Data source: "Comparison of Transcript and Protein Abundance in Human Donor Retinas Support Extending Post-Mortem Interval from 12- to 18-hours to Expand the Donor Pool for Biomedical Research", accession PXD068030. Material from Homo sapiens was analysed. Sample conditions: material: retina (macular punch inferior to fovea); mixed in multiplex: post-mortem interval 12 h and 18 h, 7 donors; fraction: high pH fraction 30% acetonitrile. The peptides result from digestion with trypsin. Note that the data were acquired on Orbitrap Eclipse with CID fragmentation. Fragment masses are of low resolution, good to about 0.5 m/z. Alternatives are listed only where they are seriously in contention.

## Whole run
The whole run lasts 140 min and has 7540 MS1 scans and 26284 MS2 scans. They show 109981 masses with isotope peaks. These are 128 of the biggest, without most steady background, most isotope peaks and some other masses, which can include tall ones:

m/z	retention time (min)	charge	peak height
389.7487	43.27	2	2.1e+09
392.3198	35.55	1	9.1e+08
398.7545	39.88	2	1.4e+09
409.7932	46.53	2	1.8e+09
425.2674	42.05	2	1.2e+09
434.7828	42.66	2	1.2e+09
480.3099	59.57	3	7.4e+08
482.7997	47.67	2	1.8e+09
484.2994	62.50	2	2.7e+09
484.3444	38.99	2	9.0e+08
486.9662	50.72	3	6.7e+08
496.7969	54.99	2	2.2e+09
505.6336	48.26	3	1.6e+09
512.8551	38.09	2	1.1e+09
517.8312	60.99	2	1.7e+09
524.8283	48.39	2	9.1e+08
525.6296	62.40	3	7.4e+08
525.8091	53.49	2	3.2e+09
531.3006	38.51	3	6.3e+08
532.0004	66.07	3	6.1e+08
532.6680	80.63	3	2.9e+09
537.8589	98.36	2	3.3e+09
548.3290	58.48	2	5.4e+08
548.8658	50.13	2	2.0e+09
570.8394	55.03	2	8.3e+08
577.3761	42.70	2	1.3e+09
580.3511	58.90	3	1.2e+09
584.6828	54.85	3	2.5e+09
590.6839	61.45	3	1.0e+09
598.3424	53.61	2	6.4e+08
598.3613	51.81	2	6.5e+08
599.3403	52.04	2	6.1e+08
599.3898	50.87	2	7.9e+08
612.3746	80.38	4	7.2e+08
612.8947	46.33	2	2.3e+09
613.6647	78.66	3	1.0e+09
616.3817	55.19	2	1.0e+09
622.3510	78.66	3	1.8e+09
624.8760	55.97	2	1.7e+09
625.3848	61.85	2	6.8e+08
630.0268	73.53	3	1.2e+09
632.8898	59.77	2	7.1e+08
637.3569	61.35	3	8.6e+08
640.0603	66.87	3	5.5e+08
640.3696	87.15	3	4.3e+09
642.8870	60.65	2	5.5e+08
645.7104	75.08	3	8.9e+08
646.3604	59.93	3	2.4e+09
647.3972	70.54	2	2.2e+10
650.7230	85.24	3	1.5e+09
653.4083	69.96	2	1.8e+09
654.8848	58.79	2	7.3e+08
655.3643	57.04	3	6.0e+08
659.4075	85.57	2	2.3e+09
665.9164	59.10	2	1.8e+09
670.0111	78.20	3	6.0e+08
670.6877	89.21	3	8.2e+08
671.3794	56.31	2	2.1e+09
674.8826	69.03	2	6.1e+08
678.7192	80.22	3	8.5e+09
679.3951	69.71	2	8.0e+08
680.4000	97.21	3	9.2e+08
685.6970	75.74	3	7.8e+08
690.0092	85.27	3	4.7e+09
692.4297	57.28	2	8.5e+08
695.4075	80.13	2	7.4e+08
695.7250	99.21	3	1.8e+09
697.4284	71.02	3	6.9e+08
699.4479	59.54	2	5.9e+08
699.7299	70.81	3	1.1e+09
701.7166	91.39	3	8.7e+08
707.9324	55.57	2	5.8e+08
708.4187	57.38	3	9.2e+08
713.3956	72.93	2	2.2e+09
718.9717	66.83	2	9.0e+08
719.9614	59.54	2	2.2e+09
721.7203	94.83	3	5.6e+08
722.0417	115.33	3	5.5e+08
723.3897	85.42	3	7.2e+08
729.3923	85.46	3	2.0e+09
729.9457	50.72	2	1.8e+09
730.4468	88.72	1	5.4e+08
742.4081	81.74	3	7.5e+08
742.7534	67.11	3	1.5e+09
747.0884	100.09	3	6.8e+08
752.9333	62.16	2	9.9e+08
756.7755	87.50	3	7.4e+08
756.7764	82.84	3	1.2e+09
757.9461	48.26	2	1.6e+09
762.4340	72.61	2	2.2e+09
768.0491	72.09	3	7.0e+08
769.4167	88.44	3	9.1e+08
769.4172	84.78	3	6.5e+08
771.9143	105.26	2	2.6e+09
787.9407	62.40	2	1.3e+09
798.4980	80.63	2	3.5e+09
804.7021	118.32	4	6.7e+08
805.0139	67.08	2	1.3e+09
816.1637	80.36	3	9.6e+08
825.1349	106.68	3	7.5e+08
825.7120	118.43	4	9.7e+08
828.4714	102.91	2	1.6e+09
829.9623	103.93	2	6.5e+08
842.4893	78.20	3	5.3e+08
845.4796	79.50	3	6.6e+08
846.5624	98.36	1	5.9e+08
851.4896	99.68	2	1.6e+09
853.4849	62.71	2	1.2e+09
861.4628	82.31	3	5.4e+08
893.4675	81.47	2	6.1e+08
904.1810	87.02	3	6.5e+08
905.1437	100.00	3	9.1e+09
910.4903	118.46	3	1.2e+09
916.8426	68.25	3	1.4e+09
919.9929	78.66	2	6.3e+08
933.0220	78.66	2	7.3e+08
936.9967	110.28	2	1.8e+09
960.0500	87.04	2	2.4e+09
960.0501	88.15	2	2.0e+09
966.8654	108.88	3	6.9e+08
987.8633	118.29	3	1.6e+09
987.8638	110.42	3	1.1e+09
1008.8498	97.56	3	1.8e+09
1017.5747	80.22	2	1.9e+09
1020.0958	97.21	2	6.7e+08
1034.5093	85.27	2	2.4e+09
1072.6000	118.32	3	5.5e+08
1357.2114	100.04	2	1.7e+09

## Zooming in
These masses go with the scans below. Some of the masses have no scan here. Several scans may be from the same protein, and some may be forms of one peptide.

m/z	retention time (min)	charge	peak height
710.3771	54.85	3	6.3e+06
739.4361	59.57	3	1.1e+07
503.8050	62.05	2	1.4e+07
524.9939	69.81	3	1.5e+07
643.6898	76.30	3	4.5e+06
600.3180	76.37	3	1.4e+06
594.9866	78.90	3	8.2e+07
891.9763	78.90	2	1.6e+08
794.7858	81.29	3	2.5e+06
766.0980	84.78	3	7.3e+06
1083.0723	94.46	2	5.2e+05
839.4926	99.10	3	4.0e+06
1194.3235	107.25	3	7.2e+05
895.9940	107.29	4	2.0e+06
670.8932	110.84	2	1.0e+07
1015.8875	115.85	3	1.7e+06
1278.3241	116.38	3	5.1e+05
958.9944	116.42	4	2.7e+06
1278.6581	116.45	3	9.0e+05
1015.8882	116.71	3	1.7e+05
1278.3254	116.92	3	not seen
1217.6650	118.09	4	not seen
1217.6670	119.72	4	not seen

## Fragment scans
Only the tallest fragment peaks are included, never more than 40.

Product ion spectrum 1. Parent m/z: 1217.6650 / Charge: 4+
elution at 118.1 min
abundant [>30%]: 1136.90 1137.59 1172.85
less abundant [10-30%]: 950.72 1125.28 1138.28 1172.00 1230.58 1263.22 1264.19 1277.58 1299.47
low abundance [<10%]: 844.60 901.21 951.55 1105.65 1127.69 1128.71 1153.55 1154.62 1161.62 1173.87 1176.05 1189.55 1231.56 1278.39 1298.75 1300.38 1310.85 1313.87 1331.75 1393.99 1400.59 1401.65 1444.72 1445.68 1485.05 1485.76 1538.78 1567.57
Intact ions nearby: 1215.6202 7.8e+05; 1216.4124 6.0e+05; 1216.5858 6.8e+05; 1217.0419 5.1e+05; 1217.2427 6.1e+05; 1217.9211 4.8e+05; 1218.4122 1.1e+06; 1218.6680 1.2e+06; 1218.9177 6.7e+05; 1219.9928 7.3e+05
Rank 1: (tmtpro)-AIAANEADAVTLDAGLVYDAYLAPNN(deam)LK(tmtpro)PVVAEFYGSK(tmtpro) (25%); alternatively (tmtpro)-AIAANEADAVTLDAGLVYDAYLAPN(deam)NLK(tmtpro)PVVAEFYGSK(tmtpro) (25%); alternatively (tmtpro)-AIAANEADAVTLDAGLVYDAYLAPNNLK(tmtpro)PVVAEFYGSK(tmtpro) at M+1 (5%); alternatively none of these (45%)
Ion assignments (best match):
mz,ion
1136.90,y15++
950.72,b17++
1263.22,b22++
1230.58,b10
1125.28,b20++
901.21,b16++
1298.75,b23++
844.60,b15++
1231.56,b10 13C
1444.72,b12
1485.05,y21++
1445.68,b12 13C
1105.65,y7
1401.65,y10 13C
1400.59,y10
1331.75,b11

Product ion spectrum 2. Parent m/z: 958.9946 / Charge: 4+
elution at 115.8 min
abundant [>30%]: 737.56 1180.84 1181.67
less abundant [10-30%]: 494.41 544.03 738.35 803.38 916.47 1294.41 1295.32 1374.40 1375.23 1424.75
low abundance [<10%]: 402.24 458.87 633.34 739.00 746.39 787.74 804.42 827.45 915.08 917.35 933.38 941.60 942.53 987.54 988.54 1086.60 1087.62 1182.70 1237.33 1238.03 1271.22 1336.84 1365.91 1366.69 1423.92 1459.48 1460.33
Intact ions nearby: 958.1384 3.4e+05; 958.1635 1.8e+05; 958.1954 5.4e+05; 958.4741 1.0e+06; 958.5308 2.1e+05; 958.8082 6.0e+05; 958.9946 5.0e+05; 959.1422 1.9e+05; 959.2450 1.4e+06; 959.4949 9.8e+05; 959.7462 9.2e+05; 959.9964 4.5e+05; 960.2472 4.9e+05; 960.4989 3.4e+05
Rank 1: (tmtpro)-AAGELGIAVC(cam)NIPSAAVEETADSTIC(cam)HILNLYR (90%)
Ion assignments:
mz,ion
1180.84,y21++
737.56,b12++
1374.40,y24++
494.41,b8++
1294.41,y23++
803.38,b6
916.47,b7
544.03,b9++
917.35,b7 13C
1423.92,y25++
458.87,b7++
1237.33,y22++
987.54,b8
804.42,b6 13C
1086.60,b9
633.34,b4
988.54,b8 13C
746.39,b5
1459.48,y26++
1087.62,b9 13C

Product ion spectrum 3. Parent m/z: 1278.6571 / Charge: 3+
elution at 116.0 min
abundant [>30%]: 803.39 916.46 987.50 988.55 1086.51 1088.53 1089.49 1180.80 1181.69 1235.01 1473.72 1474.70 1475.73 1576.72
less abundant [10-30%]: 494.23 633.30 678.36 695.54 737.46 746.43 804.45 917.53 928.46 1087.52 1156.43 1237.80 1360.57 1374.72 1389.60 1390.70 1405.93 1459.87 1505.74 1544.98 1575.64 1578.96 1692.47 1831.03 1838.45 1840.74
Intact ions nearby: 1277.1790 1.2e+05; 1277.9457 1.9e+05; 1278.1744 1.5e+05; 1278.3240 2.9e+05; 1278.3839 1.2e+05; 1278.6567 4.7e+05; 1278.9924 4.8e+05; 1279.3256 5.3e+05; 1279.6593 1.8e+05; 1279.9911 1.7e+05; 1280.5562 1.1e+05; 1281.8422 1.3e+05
Rank 1: (tmtpro)-AAGELGIAVC(cam)NIPSAAVEETADSTIC(cam)HILNLYR at M+1 (25%); alternatively (tmtpro)-AAGELGIAVC(cam)NIPSAAVEETADSTIC(cam)HILN(deam)LYR (10%); alternatively none of these (65%)
A deamidated peptide is hard to tell from a heavier isotope of the unmodified one.
Ion assignments (best match):
mz,ion
1473.72,b12
1180.80,y21++
1088.53,y8
916.46,b7
987.50,b8
803.39,b6
1086.51,b9
988.55,b8 13C
1089.49,y8 13C
1087.52,b9 13C
1389.60,y11
695.54,y11++
737.46,b12++
1360.57,b11
1575.64,y13
746.43,b5
917.53,b7 13C
928.46,y7
678.36,y5
494.23,b8++
633.30,b4
804.45,b6 13C

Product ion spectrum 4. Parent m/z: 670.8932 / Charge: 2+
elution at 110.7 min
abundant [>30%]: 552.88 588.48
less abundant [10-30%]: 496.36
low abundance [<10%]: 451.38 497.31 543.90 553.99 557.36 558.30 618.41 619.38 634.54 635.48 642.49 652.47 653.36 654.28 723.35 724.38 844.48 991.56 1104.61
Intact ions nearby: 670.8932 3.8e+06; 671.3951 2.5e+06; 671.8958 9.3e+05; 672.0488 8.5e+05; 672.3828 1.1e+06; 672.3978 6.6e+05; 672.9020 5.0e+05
Rank 1: (tmtpro)-TVLPEFLAF (90%)
Ion assignments:
mz,ion
496.36,b6++
618.41,b3
723.35,y6
991.56,b6
844.48,b5
1104.61,b7
724.38,y6 13C
619.38,b3 13C

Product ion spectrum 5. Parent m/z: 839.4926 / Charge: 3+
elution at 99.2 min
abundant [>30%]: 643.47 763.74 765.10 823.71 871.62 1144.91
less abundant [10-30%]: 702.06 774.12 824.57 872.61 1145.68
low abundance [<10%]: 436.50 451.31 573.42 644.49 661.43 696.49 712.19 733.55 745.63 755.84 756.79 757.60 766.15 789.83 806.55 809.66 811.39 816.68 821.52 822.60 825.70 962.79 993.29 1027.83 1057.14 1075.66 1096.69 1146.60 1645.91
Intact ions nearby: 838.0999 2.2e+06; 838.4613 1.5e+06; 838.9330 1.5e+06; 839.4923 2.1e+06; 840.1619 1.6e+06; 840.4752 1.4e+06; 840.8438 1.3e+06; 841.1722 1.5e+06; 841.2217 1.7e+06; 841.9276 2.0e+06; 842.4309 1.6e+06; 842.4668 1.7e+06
Rank 1: (tmtpro)-IGEWELIQESGVPLK(tmtpro)PL (90%)
Ion assignments:
mz,ion
823.71,b12++
643.47,y3-H2O
1144.91,b15++
765.10,b11-H2O++
871.62,y5
702.06,b9++
872.61,y5 13C
774.12,b11++
644.49,y3-H2O 13C
745.63,b10++
436.50,y5++
1027.83,y7
1645.91,b12
661.43,y3
1096.69,y8-H2O

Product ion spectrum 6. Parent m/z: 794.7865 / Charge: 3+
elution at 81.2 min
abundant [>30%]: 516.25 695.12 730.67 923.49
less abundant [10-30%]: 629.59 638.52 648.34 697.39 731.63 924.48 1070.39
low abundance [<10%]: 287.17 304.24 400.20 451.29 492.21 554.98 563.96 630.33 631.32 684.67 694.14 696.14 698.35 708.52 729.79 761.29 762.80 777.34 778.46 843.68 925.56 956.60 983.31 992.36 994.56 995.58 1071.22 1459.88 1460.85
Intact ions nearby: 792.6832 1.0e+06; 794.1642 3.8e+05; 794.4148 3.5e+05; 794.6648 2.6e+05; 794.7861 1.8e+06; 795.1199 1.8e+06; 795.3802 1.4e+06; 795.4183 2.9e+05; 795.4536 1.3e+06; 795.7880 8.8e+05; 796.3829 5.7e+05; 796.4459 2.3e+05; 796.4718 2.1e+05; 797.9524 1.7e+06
Rank 1: (tmtpro)-TGAPIIVSTMLAPEPSIRPQ (90%)
Ion assignments:
mz,ion
730.67,b12++
695.12,b11++
923.49,y8
516.25,b3-H2O
697.39,y6
924.48,y8 13C
629.59,b10-H2O++
1070.39,b18++
638.52,b10++
983.31,b17-H2O++
698.35,y6 13C
400.20,y3
994.56,y9
1459.88,b12
995.58,y9 13C
1460.85,b12 13C
843.68,b14++
956.60,b7

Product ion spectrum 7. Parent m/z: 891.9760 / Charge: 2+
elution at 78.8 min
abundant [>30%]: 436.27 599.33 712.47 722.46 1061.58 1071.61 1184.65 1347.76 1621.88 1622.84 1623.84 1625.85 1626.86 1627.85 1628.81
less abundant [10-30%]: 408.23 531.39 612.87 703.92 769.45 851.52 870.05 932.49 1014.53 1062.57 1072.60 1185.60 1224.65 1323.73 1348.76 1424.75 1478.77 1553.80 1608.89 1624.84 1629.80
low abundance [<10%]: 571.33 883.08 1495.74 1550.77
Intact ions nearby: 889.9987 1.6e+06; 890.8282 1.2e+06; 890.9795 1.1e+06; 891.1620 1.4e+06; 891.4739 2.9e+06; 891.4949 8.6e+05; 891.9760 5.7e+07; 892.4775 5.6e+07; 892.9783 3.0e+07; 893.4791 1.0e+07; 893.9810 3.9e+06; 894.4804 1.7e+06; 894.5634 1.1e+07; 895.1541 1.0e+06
Rank 1: (tmtpro)-MYLGYEYVTAIR (99%)
Ion assignments:
mz,ion
1347.76,y11
1071.61,y9
1061.58,b6
1184.65,y10
712.47,b3
599.33,b2
722.46,y6
436.27,b1
1348.76,y11 13C
769.45,b4
1323.73,b8
1224.65,b7
1072.60,y9 13C
932.49,b5
1478.77,b10-NH3
1608.89,b11
1014.53,y8
851.52,y7
1185.60,y10 13C
1062.57,b6 13C
408.23,a1
1424.75,b9
883.08,p-H2O++
571.33,a2
1495.74,b10

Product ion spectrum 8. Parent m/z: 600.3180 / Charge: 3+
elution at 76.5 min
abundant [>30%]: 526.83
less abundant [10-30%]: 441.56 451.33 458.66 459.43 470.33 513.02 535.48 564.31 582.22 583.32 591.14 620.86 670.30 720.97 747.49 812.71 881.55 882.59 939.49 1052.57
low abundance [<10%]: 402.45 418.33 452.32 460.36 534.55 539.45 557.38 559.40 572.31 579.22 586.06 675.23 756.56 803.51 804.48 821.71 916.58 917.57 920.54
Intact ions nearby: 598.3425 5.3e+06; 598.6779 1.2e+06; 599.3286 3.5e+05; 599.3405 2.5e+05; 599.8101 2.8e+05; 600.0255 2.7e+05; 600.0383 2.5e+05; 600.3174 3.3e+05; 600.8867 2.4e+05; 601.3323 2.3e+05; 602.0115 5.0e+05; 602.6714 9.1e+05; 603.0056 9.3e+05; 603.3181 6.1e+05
Rank 1: (tmtpro)-M(ox)YLGYEYVTAIR (90%)
Ion assignments:
mz,ion
670.30,b8++
620.86,b7++
720.97,b9++
747.49,b10-H2O++
559.40,y5
539.45,b6++
756.56,b10++
920.54,a5

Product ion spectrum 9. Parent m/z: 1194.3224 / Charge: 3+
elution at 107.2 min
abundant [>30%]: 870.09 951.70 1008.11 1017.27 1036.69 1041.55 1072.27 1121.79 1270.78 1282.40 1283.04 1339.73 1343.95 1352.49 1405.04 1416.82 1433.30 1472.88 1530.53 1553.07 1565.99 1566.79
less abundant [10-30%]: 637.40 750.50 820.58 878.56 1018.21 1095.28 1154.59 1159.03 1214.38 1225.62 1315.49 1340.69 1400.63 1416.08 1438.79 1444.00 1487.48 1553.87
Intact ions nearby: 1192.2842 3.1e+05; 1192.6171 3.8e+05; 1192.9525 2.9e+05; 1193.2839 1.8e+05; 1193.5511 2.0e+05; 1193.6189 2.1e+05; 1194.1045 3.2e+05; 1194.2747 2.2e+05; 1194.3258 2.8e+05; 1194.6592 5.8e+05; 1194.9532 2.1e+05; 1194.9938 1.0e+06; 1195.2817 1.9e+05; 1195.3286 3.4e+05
Rank 1: (tmtpro)-ELNHLAVDEASGVVYLGAVNALYQLDAK(tmtpro) (99%)
Ion assignments:
mz,ion
1472.88,b25++
1352.49,b23++
1121.79,b19++
1072.27,b18++
1565.99,b27++
1270.78,b22++
1530.53,b26++
870.09,b14++
1008.11,b16++
951.70,b15++
1339.73,y9
1041.55,y6
1036.69,b17++
820.58,b13++
1214.38,b21++
1416.08,b24++
878.56,y5
750.50,y4
637.40,y3
1225.62,y8
1438.79,y10
1340.69,y9 13C
1154.59,y7

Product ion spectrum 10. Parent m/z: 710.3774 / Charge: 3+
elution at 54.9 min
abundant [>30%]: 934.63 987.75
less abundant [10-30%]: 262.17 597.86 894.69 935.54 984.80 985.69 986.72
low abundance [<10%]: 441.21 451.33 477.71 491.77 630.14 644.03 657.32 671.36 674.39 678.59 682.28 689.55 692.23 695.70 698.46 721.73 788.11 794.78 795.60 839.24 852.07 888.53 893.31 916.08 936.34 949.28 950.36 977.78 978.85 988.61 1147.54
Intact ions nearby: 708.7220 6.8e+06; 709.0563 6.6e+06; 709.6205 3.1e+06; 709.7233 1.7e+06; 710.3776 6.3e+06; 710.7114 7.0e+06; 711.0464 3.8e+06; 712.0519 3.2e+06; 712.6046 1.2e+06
Rank 1: (tmtpro)-K(tmtpro)GSTPDFTFYDSR (99%)
Ion assignments:
mz,ion
934.63,b11++
597.86,b6++
262.17,y2
491.77,b4++
795.60,b9++
1147.54,y9
671.36,b7++

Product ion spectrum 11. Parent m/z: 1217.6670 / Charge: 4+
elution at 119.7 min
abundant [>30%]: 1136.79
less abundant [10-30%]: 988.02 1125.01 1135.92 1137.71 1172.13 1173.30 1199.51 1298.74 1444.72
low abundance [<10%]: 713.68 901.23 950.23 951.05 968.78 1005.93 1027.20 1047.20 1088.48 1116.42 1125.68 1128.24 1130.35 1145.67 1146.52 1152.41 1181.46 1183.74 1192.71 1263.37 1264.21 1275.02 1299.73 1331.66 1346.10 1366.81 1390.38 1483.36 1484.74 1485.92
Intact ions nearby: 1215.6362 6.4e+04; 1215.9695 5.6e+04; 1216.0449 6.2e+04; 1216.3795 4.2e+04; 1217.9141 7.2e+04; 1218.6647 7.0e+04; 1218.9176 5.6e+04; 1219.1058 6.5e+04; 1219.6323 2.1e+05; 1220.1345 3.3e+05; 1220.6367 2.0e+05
Rank 1: (tmtpro)-AIAANEADAVTLDAGLVYDAYLAPNNLK(tmtpro)PVVAEFYGSK(tmtpro) at M+1 (35%); alternatively (tmtpro)-AIAANEADAVTLDAGLVYDAYLAPNN(deam)LK(tmtpro)PVVAEFYGSK(tmtpro) (10%); alternatively (tmtpro)-AIAANEADAVTLDAGLVYDAYLAPN(deam)NLK(tmtpro)PVVAEFYGSK(tmtpro) (10%); alternatively none of these (45%)
Ion assignments (best match):
mz,ion
1172.13,y16++
1298.74,b23++
1444.72,b12
1125.01,b20++
1263.37,b22++
1331.66,b11
1088.48,y7-NH3

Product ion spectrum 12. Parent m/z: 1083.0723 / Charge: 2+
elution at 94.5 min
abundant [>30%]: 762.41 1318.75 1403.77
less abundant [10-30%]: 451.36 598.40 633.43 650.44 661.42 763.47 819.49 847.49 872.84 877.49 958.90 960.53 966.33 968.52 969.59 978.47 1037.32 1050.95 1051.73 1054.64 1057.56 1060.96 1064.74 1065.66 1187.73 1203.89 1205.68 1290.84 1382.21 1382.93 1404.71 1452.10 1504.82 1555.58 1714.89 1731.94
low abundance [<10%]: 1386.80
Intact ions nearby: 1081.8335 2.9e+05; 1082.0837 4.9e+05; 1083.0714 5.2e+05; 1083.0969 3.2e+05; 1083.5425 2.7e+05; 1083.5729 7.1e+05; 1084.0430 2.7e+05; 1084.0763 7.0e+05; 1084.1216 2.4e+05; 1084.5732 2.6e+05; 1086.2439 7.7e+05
Rank 1: (tmtpro)-ENLWLNLTDGSILC(cam)GR (90%)
Ion assignments:
mz,ion
762.41,y7
1403.77,b9
1318.75,y12
1504.82,y13
960.53,b5
847.49,b4
1205.68,y11
661.42,b3
1404.71,b9 13C
1187.73,b7
978.47,y9
763.47,y7 13C
1731.94,y15
1057.56,b6-NH3
1714.89,y15-NH3
877.49,y8
819.49,a4
633.43,a3
1386.80,b9-NH3

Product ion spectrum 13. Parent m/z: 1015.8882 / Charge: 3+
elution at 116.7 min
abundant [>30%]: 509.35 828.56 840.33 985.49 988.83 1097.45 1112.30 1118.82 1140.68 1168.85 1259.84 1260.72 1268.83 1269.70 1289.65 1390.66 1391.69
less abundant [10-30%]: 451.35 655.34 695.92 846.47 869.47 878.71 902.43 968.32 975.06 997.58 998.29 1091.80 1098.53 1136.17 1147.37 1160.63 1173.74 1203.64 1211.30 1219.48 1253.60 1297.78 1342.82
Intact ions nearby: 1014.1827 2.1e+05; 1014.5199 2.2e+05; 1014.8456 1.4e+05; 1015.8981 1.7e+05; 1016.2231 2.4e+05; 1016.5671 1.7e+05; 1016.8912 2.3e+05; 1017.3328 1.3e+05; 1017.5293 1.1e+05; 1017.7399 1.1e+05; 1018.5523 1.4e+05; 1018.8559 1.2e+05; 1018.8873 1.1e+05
Rank 1: (tmtpro)-IVC(cam)VIEAAETPFTGGVEVDVFGK(tmtpro) (90%)
Ion assignments:
mz,ion
1390.66,b10
1097.45,y7
828.56,y13++
1391.69,b10 13C
1289.65,b9
451.35,y1
655.34,y3
869.47,y5
975.06,b16++
1253.60,y9
1098.53,y7 13C
695.92,b10++
1160.63,b8

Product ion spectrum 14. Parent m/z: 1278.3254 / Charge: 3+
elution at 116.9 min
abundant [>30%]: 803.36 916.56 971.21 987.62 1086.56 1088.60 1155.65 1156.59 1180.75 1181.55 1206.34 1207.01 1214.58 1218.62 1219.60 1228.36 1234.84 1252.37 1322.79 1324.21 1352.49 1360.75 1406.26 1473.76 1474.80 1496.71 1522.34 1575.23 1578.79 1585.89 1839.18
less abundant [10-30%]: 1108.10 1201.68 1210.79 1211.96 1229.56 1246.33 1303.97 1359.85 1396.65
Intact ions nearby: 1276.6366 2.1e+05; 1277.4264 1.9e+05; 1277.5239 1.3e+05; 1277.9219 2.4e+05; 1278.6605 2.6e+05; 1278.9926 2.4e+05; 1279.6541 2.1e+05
Same neutral mass as scan 2, at another charge. The peaks in common include scan 2's b6, b7, b8, b9 and y21++.
Rank 1: (tmtpro)-AAGELGIAVC(cam)NIPSAAVEETADSTIC(cam)HILNLYR (90%)
Ion assignments:
mz,ion
1180.75,y21++
1473.76,b12
1474.80,b12 13C
1360.75,b11
916.56,b7
987.62,b8
1088.60,y8
1086.56,b9
803.36,b6
1201.68,y9

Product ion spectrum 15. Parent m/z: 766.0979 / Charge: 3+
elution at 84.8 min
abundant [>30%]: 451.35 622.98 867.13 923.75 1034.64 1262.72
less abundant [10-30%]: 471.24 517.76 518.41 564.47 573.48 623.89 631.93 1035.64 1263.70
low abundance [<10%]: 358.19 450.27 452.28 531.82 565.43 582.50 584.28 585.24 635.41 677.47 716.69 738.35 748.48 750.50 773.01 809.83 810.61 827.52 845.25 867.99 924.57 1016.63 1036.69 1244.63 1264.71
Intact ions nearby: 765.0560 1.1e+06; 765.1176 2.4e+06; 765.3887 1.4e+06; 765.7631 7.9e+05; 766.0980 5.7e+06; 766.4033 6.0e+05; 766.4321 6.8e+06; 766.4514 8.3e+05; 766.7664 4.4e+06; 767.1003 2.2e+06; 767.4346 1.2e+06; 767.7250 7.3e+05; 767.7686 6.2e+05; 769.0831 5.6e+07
Rank 1: (tmtpro)-TAYSTAYTVPMELLK(tmtpro) (90%)
Ion assignments:
mz,ion
622.98,b9-H2O++
923.75,b14++
1034.64,y6
451.35,y1
1262.72,b9
867.13,b13++
573.48,b8-H2O++
564.47,y2
1263.70,b9 13C
517.76,y6++
1035.64,y6 13C
631.93,b9++
582.50,b8++
677.47,y3
452.28,y1 13C
1244.63,b9-H2O
531.82,b7++
450.27,b6++
565.43,y2 13C
1016.63,y6-H2O

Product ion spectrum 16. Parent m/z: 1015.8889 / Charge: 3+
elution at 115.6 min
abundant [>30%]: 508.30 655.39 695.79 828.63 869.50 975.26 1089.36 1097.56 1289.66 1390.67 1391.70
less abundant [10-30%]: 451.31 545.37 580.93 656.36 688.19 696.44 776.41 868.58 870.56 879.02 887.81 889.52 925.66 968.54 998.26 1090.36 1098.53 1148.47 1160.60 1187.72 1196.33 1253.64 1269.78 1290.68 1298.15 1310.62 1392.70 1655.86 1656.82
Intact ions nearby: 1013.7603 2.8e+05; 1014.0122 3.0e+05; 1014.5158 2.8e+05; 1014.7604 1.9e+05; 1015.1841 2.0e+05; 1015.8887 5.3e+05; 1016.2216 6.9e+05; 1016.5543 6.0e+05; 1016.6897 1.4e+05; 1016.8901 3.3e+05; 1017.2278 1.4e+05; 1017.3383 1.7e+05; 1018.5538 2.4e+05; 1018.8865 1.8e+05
Same precursor as scan 13. Recurring here: scan 13's b10++, b16++, y1, y3, y5, y7, y9 and y13++.
Rank 1: (tmtpro)-IVC(cam)VIEAAETPFTGGVEVDVFGK(tmtpro) (99%)
Ion assignments:
mz,ion
1390.67,b10
1391.70,b10 13C
1289.66,b9
655.39,y3
1097.56,y7
869.50,y5
828.63,y13++
975.26,b16++
508.30,y2
1089.36,b18++
695.79,b10++
1160.60,b8
1290.68,b9 13C
879.02,y14++
1196.33,b20++
968.54,y6
1655.86,y13
1098.53,y7 13C
889.52,b5
1269.78,b21++
925.66,b15++
868.58,b13++
580.93,b8++
1310.62,y10
776.41,b4
870.56,y5 13C
545.37,b7++
451.31,y1
656.36,y3 13C
1253.64,y9
1656.82,y13 13C
1298.15,b22++

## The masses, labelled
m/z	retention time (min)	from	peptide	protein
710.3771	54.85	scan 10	(tmtpro)-K(tmtpro)GSTPDFTFYDSR	CTBP2
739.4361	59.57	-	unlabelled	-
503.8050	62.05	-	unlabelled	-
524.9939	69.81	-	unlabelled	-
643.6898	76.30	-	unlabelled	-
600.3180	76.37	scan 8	(tmtpro)-M(ox)YLGYEYVTAIR	TF
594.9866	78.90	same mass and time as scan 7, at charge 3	(tmtpro)-MYLGYEYVTAIR	TF
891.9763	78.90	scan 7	(tmtpro)-MYLGYEYVTAIR	TF
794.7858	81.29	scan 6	(tmtpro)-TGAPIIVSTMLAPEPSIRPQ	CTBP2
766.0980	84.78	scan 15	(tmtpro)-TAYSTAYTVPMELLK(tmtpro)	CTBP2
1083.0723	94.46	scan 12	(tmtpro)-ENLWLNLTDGSILC(cam)GR	USP5
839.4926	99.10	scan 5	(tmtpro)-IGEWELIQESGVPLK(tmtpro)PL	USP5
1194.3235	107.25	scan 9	(tmtpro)-ELNHLAVDEASGVVYLGAVNALYQLDAK(tmtpro)	PLXNB2
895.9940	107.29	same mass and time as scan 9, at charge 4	(tmtpro)-ELNHLAVDEASGVVYLGAVNALYQLDAK(tmtpro)	PLXNB2
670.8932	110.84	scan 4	(tmtpro)-TVLPEFLAF	CTBP2
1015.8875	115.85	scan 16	(tmtpro)-IVC(cam)VIEAAETPFTGGVEVDVFGK(tmtpro)	PLXNB2
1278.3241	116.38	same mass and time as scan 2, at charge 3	(tmtpro)-AAGELGIAVC(cam)NIPSAAVEETADSTIC(cam)HILNLYR	CTBP2 (or a close relative)
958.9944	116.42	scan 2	(tmtpro)-AAGELGIAVC(cam)NIPSAAVEETADSTIC(cam)HILNLYR	CTBP2 (or a close relative)
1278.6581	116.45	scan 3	(tmtpro)-AAGELGIAVC(cam)NIPSAAVEETADSTIC(cam)HILNLYR at M+1 (only a guess)	CTBP2 (or a close relative), if the peptide is right
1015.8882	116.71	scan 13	(tmtpro)-IVC(cam)VIEAAETPFTGGVEVDVFGK(tmtpro)	PLXNB2
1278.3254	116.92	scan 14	(tmtpro)-AAGELGIAVC(cam)NIPSAAVEETADSTIC(cam)HILNLYR	CTBP2 (or a close relative)
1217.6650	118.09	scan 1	(tmtpro)-AIAANEADAVTLDAGLVYDAYLAPNN(deam)LK(tmtpro)PVVAEFYGSK(tmtpro) (only a guess)	TF, if the peptide is right
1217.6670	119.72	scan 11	(tmtpro)-AIAANEADAVTLDAGLVYDAYLAPNNLK(tmtpro)PVVAEFYGSK(tmtpro) at M+1 (only a guess)	TF, if the peptide is right

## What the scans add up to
- Scans 2, 4, 6, 10, 14 and 15: 5 peptides of Isoform 2 of C-terminal-binding protein 2 (CTBP2, P56545-2). These scans cover residues 83-95, 288-296, 478-492, 545-564 and 655-687 of its 985 residues. 1 of the peptides could also come from a close relative. Scan 3 may belong here too.
- Scans 5 and 12: 2 peptides of Ubiquitin carboxyl-terminal hydrolase 5 (USP5, P45974). These scans cover residues 206-221 and 304-320 of its 858 residues.
- Scans 9, 13 and 16: 2 peptides of Plexin-B2 (PLXNB2, O15031). These scans cover residues 33-60 and 858-880 of its 1838 residues.